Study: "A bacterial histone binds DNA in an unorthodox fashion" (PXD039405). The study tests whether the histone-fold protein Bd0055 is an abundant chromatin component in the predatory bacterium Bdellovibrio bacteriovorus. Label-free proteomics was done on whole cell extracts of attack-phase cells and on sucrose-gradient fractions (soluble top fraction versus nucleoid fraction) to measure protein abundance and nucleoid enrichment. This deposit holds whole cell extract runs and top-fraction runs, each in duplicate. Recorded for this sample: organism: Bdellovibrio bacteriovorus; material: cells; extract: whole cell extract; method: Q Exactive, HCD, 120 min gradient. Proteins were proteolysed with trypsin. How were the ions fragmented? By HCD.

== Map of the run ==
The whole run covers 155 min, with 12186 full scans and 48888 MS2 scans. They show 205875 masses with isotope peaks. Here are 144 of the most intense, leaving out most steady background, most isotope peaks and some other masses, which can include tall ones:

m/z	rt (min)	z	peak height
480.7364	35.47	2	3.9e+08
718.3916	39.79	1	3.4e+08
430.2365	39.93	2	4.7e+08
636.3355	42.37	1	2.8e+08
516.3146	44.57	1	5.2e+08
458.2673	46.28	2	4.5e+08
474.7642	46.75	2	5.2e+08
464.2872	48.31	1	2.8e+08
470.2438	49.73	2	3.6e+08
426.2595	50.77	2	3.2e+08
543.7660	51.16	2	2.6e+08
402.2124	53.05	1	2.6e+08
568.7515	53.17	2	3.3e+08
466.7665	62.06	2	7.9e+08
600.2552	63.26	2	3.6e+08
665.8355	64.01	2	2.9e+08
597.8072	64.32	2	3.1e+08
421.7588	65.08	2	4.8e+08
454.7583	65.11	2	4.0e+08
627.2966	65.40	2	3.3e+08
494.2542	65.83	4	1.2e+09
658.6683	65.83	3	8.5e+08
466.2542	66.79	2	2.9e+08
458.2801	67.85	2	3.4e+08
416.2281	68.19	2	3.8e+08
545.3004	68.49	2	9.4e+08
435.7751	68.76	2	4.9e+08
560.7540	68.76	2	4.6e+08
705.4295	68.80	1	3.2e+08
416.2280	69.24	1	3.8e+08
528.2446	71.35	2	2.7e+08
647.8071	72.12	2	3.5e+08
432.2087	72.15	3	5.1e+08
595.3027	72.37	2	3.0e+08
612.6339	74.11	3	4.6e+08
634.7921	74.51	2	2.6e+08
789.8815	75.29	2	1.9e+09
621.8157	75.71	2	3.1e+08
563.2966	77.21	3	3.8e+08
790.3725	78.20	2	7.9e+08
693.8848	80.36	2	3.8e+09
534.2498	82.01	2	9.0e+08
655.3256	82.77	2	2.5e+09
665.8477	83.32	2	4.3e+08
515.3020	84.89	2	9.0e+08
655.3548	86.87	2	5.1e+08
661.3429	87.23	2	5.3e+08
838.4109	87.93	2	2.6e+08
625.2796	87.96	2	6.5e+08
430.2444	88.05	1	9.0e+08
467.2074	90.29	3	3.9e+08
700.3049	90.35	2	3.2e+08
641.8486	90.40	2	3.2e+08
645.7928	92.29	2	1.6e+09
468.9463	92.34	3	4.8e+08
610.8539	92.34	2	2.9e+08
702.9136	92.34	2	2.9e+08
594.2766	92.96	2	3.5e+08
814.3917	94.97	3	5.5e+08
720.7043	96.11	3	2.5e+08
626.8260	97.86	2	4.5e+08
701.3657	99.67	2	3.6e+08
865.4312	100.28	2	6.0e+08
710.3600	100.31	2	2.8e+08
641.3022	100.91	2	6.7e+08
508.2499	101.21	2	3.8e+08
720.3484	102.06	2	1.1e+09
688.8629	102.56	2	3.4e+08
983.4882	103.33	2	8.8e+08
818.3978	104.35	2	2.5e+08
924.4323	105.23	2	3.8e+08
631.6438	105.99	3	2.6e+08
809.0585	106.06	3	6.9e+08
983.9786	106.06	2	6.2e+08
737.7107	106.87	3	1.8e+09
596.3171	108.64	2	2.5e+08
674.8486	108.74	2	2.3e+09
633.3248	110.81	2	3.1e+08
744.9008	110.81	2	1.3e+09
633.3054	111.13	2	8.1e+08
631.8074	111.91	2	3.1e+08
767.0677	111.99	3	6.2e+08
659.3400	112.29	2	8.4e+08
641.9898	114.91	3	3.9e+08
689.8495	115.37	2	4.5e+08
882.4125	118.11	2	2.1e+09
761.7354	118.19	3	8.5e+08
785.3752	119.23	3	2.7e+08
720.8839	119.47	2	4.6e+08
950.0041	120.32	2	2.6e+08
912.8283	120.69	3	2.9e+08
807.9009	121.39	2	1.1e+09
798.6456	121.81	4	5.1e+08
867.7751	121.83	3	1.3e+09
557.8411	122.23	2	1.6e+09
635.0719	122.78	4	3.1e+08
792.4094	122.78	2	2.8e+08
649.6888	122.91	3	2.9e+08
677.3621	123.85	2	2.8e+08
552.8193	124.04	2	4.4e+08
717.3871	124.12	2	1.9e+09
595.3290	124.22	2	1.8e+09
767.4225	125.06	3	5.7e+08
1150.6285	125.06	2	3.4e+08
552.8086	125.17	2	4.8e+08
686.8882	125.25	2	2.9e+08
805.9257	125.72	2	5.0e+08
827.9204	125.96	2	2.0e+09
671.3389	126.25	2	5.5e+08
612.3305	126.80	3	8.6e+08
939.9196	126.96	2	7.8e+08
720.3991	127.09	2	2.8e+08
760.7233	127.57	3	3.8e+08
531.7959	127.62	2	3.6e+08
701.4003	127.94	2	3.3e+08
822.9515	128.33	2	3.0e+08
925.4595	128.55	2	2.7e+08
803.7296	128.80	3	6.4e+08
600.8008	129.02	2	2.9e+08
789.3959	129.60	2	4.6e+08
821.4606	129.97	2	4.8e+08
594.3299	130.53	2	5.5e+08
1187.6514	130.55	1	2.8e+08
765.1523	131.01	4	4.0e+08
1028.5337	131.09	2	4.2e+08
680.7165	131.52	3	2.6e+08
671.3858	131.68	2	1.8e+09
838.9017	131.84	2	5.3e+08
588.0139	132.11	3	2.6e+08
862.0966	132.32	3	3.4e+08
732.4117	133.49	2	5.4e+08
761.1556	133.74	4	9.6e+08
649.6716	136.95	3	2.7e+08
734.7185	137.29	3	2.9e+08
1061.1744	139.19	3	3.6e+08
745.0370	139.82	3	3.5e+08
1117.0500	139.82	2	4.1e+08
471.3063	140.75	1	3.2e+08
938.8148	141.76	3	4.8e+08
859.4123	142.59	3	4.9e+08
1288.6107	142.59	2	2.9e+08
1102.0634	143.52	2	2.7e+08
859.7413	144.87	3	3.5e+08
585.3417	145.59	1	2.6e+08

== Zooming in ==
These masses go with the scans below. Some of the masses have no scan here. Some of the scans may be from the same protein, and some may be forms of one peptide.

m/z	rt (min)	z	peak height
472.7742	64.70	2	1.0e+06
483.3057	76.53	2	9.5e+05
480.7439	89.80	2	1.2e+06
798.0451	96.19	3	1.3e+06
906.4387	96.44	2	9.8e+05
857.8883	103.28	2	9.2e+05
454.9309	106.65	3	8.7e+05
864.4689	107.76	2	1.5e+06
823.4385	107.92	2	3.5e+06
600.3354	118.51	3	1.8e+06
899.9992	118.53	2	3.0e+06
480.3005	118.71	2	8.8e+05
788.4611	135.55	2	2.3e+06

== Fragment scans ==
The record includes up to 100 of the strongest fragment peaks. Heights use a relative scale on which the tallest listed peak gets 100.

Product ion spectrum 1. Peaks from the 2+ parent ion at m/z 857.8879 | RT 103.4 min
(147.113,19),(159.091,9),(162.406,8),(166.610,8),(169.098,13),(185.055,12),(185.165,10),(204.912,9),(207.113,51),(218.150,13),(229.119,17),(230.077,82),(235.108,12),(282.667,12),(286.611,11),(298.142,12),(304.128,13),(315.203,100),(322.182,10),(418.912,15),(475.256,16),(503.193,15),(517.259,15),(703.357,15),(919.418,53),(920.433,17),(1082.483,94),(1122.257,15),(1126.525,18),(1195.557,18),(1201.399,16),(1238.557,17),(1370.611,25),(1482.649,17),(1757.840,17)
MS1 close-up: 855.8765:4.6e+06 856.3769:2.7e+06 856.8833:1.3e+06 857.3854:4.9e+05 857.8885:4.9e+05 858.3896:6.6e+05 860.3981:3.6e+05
Assigned peaks:
147.11: y1 +K
218.15: y2 +A
315.20: y3 +P
517.26: y5 +SD
919.42: y8 +SEW
1082.48: y9 +Y
1195.56: y10 +L
235.11: b2 +AY
503.19: b5-NH3
207.11: a2
169.10: internal-PA
159.09: imm. W
Potential peptides:
  AYGNNLYSEWSDPAK (99%)
Protein: FecR protein domain-containing protein (Bd3392, Q6MHZ2)

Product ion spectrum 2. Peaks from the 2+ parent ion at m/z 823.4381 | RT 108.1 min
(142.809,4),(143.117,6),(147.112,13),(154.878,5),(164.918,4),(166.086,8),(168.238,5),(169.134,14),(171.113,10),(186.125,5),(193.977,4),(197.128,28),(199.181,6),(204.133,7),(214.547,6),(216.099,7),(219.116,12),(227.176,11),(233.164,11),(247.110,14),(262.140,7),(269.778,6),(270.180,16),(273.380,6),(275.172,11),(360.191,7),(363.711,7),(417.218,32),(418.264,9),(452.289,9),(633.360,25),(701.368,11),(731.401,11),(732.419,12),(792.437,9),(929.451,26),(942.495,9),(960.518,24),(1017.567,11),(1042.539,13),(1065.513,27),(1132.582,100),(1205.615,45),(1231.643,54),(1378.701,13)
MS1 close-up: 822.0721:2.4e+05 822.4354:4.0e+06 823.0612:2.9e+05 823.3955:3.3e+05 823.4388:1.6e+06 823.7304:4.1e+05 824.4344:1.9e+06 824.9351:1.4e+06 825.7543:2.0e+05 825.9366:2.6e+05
Assigned peaks: -
Potential peptides: unknown

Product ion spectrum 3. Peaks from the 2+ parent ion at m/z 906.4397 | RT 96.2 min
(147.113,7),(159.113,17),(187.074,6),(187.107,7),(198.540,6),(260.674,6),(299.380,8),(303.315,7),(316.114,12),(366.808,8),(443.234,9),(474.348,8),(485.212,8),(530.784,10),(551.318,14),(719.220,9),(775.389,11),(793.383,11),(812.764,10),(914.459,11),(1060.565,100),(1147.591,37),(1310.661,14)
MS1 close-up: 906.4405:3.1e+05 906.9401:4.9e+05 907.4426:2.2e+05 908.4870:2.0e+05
Assigned peaks:
147.11: y1 +K
551.32: y4 +YQI
1060.57: y9
530.78: y9++
1147.59: y10 +S
1310.66: y11 +Y
187.11: b2 +SV
159.11: a2
316.11: internal-EGE
Potential peptides:
  SVEGEYSPPSEVYQIK (90%)
Protein: FecR protein domain-containing protein (Bd3392, Q6MHZ2)

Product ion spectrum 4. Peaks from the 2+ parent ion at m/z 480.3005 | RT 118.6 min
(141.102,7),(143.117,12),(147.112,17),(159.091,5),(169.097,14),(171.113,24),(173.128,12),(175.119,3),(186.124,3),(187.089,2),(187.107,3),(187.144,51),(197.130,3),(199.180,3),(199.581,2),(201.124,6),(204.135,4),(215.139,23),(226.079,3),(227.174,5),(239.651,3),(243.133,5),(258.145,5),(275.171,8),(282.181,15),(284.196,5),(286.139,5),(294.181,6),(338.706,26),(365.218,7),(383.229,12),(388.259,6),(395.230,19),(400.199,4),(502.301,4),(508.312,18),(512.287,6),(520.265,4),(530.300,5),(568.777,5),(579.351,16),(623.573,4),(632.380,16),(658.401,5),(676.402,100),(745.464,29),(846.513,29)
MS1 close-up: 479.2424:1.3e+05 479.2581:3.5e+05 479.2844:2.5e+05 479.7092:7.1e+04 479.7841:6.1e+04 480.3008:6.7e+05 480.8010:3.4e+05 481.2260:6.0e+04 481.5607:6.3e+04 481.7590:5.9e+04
Assigned peaks:
147.11: y1 +K
294.18: y2 +F
395.23: y3 +T
508.31: y4 +L
579.35: y5 +A
676.40: y6 +P
338.71: y6++
846.51: y8 +GL
171.11: b2 +IG
284.20: b3 +L
658.40: y6-H2O
143.12: a2
141.10: internal-PA-CO
169.10: internal-PA
187.14: internal-LT-CO
197.13: internal-LT-H2O
215.14: internal-LT
282.18: internal-LPA
383.23: internal-PALT
530.30: internal-PALTF
Potential peptides:
  IGLPALTFK (99%)
Protein: FecR protein domain-containing protein (Bd3392, Q6MHZ2)

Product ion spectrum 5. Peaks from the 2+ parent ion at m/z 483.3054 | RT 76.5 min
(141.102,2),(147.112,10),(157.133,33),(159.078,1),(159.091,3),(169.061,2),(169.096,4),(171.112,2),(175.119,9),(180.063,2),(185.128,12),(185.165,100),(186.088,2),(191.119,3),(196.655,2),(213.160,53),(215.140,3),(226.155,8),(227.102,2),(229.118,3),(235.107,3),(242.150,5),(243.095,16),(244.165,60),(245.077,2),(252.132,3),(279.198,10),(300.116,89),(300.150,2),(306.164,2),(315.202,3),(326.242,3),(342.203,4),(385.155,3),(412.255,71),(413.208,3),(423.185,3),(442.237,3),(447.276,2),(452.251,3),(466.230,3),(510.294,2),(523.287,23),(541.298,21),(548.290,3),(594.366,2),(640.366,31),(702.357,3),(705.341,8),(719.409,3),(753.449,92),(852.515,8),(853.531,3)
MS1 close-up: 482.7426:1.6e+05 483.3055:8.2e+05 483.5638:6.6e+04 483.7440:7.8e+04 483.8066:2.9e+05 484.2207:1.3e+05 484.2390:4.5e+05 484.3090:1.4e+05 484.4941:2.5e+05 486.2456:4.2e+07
Assigned peaks:
147.11: y1 +K
244.17: y2 +P
315.20: y3 +A
412.26: y4 +P
541.30: y5 +E
640.37: y6 +V
753.45: y7 +L
852.52: y8 +V
213.16: b2 +LV
326.24: b3 +L
226.16: y2-H2O
523.29: y5-H2O
185.17: a2
141.10: internal-PA-CO
169.10: internal-PA
227.10: internal-EP
229.12: internal-VE
342.20: internal-LVE
Potential peptides:
  LVLVEPAPK (99%)
Protein: FecR protein domain-containing protein (Bd3392, Q6MHZ2)

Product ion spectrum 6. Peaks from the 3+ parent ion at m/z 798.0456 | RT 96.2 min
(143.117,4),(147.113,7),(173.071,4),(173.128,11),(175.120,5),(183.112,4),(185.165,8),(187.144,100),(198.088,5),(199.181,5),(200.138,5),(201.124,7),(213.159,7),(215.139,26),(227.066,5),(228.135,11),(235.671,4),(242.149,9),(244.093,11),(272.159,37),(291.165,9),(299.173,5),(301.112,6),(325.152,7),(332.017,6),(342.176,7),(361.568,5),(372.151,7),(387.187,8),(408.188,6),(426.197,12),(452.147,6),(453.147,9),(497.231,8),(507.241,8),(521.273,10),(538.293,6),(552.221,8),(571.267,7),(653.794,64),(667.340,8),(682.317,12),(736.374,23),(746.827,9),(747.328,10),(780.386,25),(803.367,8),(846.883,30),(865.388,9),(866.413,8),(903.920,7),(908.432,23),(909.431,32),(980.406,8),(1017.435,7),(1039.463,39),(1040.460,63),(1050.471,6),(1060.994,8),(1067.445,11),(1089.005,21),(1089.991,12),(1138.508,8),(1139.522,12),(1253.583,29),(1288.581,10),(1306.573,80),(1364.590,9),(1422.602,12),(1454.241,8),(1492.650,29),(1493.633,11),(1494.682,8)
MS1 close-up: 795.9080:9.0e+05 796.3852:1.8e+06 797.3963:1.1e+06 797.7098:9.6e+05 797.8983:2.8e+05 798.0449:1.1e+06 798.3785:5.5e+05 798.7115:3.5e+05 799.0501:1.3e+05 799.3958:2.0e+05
Assigned peaks:
147.11: y1 +K
291.17: y3 +SG
507.24: y5 +TD
865.39: y8 +KDD
980.41: y9 +D
1067.45: y10 +S
1138.51: y11 +A
1306.57: y13 +PA
653.79: y13++
1492.65: y15 +AD
746.83: y15++
803.37: y16++ +I
846.88: y17++ +S
1089.01: y23++
215.14: b2 +TL
272.16: b3 +G
1288.58: y13-H2O
497.23: b6-H2O
187.14: a2
173.13: internal-LS-CO
183.11: internal-LS-H2O
201.12: internal-LS
242.15: internal-LGA
244.09: internal-AGD
299.17: internal-LGAG
301.11: internal-GAGD
387.19: internal-DALS
747.33: y15++ isotope
Potential peptides:
  TLGAGDALSIADPAASDKDDTDSGK as its M+1 isotope (99%)
Protein: FecR protein domain-containing protein (Bd3392, Q6MHZ2)

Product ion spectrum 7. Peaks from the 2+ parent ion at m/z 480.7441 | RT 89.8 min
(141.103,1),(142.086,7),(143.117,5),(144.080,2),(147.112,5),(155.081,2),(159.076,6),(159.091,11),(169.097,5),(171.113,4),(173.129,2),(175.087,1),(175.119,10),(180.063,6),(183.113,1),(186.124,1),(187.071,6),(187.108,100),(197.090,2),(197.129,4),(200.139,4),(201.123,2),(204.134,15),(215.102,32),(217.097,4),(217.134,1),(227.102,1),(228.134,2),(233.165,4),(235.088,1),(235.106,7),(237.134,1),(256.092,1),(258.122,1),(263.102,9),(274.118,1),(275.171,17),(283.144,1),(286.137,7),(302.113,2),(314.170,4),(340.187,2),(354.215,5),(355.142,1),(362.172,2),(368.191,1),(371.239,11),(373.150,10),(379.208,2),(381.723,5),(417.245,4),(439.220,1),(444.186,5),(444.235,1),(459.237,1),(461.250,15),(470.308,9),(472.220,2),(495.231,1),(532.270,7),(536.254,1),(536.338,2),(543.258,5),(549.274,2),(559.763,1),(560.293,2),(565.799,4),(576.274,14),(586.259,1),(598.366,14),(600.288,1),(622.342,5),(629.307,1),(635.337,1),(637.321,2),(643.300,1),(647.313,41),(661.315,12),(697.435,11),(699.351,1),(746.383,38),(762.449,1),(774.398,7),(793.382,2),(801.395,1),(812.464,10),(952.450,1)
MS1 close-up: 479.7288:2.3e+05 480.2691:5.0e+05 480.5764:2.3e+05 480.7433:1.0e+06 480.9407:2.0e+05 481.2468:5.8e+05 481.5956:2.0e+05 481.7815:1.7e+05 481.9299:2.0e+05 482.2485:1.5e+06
Assigned peaks:
147.11: y1 +K
204.13: y2 +G
275.17: y3 +A
461.25: y4 +W
576.27: y5 +D
647.31: y6 +A
746.38: y7 +V
215.10: b2 +DV
314.17: b3 +V
186.12: y2-H2O
629.31: y6-H2O
197.09: b2-H2O
187.11: a2
143.12: internal-VA-CO
159.08: internal-AD-CO
171.11: internal-VA
187.07: internal-AD
258.12: internal-WA
274.12: internal-DW-CO
286.14: internal-VAD
302.11: internal-DW
373.15: internal-ADW
444.19: internal-ADWA
472.22: internal-VADW
159.09: imm. W
Potential peptides:
  DVVADWAGK (99%)
Protein: MoaB/Mog domain-containing protein (B9G79_12755, A0A1Z3NA74)
Further peaks fit a co-eluting peptide: FDVQVPVR (2+), giving y1 175.12, b2 263.10, b3 362.17, y3 371.24, y4 470.31, y5 598.37, y6 697.44, y7 812.46

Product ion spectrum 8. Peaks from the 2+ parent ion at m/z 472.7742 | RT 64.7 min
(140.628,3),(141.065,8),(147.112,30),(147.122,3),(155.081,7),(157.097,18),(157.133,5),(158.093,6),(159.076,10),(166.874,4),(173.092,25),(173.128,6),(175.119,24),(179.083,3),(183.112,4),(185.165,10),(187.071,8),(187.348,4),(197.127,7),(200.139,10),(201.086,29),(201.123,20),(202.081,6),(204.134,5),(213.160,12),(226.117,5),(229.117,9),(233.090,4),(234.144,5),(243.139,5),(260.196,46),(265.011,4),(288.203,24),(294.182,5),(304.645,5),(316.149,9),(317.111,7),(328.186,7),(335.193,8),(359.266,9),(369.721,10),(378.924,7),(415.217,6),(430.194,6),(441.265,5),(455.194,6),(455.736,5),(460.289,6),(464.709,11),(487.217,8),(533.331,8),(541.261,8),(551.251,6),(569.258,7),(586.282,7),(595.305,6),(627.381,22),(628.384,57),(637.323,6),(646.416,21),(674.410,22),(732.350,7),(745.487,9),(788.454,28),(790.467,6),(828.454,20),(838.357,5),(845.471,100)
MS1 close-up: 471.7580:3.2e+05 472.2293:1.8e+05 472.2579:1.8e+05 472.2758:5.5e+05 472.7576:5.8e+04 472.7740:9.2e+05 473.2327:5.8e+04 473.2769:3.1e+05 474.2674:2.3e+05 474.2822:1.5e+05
Assigned peaks:
147.11: y1 +K
260.20: y2 +L
359.27: y3 +V
674.41: y6 +SDL
788.45: y7 +N
845.47: y8 +G
157.10: b2 +VG
586.28: b6
828.45: y8-NH3
455.19: b5-H2O
569.26: b6-NH3
316.15: internal-SDL
317.11: internal-NSD
328.19: internal-DLV
415.22: internal-SDLV
430.19: internal-NSDL
Potential peptides:
  VGNSDLVLK (99%)
Protein: FecR protein domain-containing protein (Bd3392, Q6MHZ2)

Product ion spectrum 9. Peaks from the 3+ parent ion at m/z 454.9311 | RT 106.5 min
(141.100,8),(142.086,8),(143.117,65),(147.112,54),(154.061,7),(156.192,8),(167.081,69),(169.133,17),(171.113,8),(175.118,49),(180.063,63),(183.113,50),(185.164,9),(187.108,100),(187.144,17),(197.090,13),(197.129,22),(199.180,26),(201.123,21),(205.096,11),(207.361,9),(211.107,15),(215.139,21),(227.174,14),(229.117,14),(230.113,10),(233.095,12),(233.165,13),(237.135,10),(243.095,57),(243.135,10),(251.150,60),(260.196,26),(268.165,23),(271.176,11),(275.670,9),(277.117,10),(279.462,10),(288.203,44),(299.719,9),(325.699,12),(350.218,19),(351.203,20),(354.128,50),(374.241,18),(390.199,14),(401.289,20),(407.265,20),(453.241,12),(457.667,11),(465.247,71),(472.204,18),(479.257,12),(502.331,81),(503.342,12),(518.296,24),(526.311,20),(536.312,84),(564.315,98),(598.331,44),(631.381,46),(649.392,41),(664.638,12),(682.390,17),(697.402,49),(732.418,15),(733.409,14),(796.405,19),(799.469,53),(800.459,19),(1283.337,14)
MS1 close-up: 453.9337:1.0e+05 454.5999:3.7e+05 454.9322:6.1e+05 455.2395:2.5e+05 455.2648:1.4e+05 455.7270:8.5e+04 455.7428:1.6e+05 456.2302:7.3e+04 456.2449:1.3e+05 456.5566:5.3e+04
Assigned peaks:
175.12: y1 +R
288.20: y2 +L
401.29: y3 +L
502.33: y4 +T
631.38: y5 +E
799.47: y7 +PA
518.30: y9++ +HV
465.25: b4
564.32: b5 +V
732.42: b7 +PA
271.18: y2-NH3
197.09: b2-H2O
187.11: a2
268.17: internal-VPA
350.22: internal-VIH
Potential peptides:
  DVIHVPAETLLR (99%)
Protein: FecR protein domain-containing protein (Bd3392, Q6MHZ2)

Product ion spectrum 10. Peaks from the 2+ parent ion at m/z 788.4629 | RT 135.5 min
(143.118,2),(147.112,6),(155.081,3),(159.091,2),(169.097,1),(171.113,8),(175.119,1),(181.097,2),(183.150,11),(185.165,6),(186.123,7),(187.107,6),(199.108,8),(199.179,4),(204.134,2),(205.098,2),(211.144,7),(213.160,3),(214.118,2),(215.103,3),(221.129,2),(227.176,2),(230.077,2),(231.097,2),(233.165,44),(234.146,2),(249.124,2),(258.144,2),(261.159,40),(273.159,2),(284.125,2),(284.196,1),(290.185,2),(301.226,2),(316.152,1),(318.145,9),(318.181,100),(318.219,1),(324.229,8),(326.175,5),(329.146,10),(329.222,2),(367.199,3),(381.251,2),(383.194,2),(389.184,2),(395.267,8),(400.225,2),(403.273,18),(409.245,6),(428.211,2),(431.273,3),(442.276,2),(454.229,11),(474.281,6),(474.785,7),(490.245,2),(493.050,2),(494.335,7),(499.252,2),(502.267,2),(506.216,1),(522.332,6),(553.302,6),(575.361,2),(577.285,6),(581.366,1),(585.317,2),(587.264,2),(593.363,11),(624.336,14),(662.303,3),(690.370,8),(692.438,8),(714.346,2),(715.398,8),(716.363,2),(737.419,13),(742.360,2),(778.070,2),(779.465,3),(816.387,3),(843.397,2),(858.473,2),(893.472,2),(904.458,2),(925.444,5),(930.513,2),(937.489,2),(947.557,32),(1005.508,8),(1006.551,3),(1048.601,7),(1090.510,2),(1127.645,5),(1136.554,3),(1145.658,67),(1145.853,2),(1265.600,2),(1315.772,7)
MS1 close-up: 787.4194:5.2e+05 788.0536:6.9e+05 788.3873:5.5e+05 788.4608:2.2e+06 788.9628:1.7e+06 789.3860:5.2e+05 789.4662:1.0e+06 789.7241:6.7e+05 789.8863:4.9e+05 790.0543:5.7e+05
Assigned peaks:
147.11: y1 +K
204.13: y2 +G
367.20: y3 +Y
454.23: y4 +S
553.30: y5 +V
624.34: y6 +A
737.42: y7 +L
947.56: y9 +PI
474.28: y9++
1048.60: y10 +T
1145.66: y11 +P
1315.77: y13 +GL
261.16: b2 +LF
318.18: b3 +G
186.12: y2-H2O
187.11: y2-NH3
1127.65: y11-H2O
233.17: a2
290.19: a3
143.12: internal-GL-CO
171.11: internal-GL
181.10: internal-PT-H2O
183.15: internal-LP-CO
199.11: internal-PT
199.18: internal-IL-CO
205.10: internal-FG
211.14: internal-LP
227.18: internal-IL
258.14: internal-AVS
284.20: internal-LAV
324.23: internal-PIL
395.27: internal-PILA
409.25: internal-LPTP
494.34: internal-PILAV
522.33: internal-PTPIL
581.37: internal-PILAVS
593.36: internal-PTPILA
474.79: y9++ isotope
Potential peptides:
  LFGLPTPILAVSYGK (99%)
Protein: FecR protein domain-containing protein (Bd3392, Q6MHZ2)

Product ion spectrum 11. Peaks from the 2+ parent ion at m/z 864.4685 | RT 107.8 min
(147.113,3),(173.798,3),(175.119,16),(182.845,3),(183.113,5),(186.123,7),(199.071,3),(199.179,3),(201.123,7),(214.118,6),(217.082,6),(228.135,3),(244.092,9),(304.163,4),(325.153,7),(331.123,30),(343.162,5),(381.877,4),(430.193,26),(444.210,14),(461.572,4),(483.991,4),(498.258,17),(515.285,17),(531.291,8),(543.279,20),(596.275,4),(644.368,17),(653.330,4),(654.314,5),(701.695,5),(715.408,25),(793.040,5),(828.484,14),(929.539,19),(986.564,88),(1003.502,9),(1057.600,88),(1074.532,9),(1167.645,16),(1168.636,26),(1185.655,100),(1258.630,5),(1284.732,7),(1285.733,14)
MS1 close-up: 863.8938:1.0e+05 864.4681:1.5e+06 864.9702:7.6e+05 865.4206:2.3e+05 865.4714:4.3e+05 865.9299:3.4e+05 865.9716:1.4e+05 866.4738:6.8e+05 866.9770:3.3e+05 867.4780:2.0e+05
Assigned peaks:
175.12: y1 +R
304.16: y2 +E
531.29: y4 +NL
644.37: y5 +L
715.41: y6 +A
828.48: y7 +L
929.54: y8 +T
986.56: y9 +G
1057.60: y10 +A
1185.66: y11 +Q
1284.73: y12 +V
201.12: b2 +IS
444.21: b4 +EN
543.28: b5 +V
1167.65: y11-H2O
1168.64: y11-NH3
183.11: b2-H2O
653.33: b6-H2O
654.31: b6-NH3
515.29: a5
186.12: internal-NV-CO
199.07: internal-SE-H2O
214.12: internal-NV
217.08: internal-SE
228.14: internal-VQ
244.09: internal-EN
325.15: internal-ENV-H2O
331.12: internal-SEN
343.16: internal-ENV
430.19: internal-SENV
Potential peptides:
  ISENVQAGTLALNLER (99%)
Protein: FecR protein domain-containing protein (Bd3392, Q6MHZ2)

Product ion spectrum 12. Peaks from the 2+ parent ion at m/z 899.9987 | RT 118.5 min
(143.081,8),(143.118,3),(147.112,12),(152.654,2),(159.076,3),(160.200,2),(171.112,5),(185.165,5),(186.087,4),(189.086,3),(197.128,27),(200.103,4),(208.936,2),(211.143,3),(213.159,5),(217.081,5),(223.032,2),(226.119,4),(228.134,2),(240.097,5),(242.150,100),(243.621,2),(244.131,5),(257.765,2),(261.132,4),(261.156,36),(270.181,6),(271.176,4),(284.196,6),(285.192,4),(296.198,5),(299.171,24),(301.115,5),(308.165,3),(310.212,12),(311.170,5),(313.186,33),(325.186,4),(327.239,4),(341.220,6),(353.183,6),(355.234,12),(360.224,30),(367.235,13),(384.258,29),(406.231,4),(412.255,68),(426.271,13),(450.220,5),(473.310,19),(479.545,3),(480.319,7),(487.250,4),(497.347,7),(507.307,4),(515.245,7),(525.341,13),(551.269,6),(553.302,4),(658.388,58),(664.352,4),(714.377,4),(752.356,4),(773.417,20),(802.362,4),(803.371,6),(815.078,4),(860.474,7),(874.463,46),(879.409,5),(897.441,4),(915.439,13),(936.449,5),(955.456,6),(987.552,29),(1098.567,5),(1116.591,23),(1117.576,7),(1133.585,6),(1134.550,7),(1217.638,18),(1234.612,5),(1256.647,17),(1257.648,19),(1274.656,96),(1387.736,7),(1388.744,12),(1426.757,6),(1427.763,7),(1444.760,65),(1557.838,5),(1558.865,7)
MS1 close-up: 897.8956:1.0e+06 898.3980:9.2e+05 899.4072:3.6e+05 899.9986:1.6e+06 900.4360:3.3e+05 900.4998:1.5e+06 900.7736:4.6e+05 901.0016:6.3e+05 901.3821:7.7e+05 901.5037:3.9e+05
Assigned peaks:
147.11: y1 +K
261.16: y2 +N
360.22: y3 +V
473.31: y4 +I
658.39: y6 +GQ
773.42: y7 +D
874.46: y8 +T
987.55: y9 +L
1116.59: y10 +E
1217.64: y11 +T
1274.66: y12 +G
1387.74: y13 +I
1444.76: y14 +G
1557.84: y15 +L
143.08: b2 +AA
242.15: b3 +V
355.23: b4 +L
412.26: b5 +G
525.34: b6 +I
244.13: y2-NH3
1098.57: y10-H2O
1256.65: y12-H2O
1426.76: y14-H2O
714.38: y14-NH3++
327.24: a4
384.26: a5
497.35: a6
143.12: internal-AV-CO
159.08: internal-GT
171.11: internal-AV
185.17: internal-VL-CO
186.09: internal-GQ
189.09: internal-TD-CO
213.16: internal-VL
217.08: internal-TD
228.13: internal-GIG
270.18: internal-VLG
284.20: internal-AVL
299.17: internal-GQI
301.12: internal-DGQ
341.22: internal-QIV
1257.65: y12-H2O isotope
1388.74: y13 isotope
1427.76: y14-H2O isotope
Potential peptides:
  AAVLGIGTELTDGQIVNK (99%)
Protein: MoaB/Mog domain-containing protein (B9G79_12755, A0A1Z3NA74)

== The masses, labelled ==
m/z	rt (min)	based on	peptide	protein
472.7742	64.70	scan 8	VGNSDLVLK	FecR protein domain-containing protein (Q6MHZ2)
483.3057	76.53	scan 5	LVLVEPAPK	FecR protein domain-containing protein (Q6MHZ2)
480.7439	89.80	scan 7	DVVADWAGK	MoaB/Mog domain-containing protein (A0A1Z3NA74)
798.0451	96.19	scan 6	TLGAGDALSIADPAASDKDDTDSGK as its M+1 isotope	FecR protein domain-containing protein (Q6MHZ2)
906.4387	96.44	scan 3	SVEGEYSPPSEVYQIK	FecR protein domain-containing protein (Q6MHZ2)
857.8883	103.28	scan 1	AYGNNLYSEWSDPAK	FecR protein domain-containing protein (Q6MHZ2)
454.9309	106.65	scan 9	DVIHVPAETLLR	FecR protein domain-containing protein (Q6MHZ2)
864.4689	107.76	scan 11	ISENVQAGTLALNLER	FecR protein domain-containing protein (Q6MHZ2)
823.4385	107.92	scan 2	no label	-
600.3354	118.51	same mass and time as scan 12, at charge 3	AAVLGIGTELTDGQIVNK	MoaB/Mog domain-containing protein (A0A1Z3NA74)
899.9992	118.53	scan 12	AAVLGIGTELTDGQIVNK	MoaB/Mog domain-containing protein (A0A1Z3NA74)
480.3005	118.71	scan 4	IGLPALTFK	FecR protein domain-containing protein (Q6MHZ2)
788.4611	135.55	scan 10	LFGLPTPILAVSYGK	FecR protein domain-containing protein (Q6MHZ2)

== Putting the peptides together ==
- Scans 1, 3, 4, 5, 6, 8, 9, 10 and 11: 9 peptides of FecR protein domain-containing protein (Bd3392, Q6MHZ2). These scans cover residues 89-116, 134-142, 178-202, 251-259, 346-354, 414-428, 510-525 and 611-625 of its 727 residues.
- Scans 7 and 12: 2 peptides of MoaB/Mog domain-containing protein (B9G79_12755, A0A1Z3NA74). These scans cover residues 3-20 and 79-87 of its 366 residues.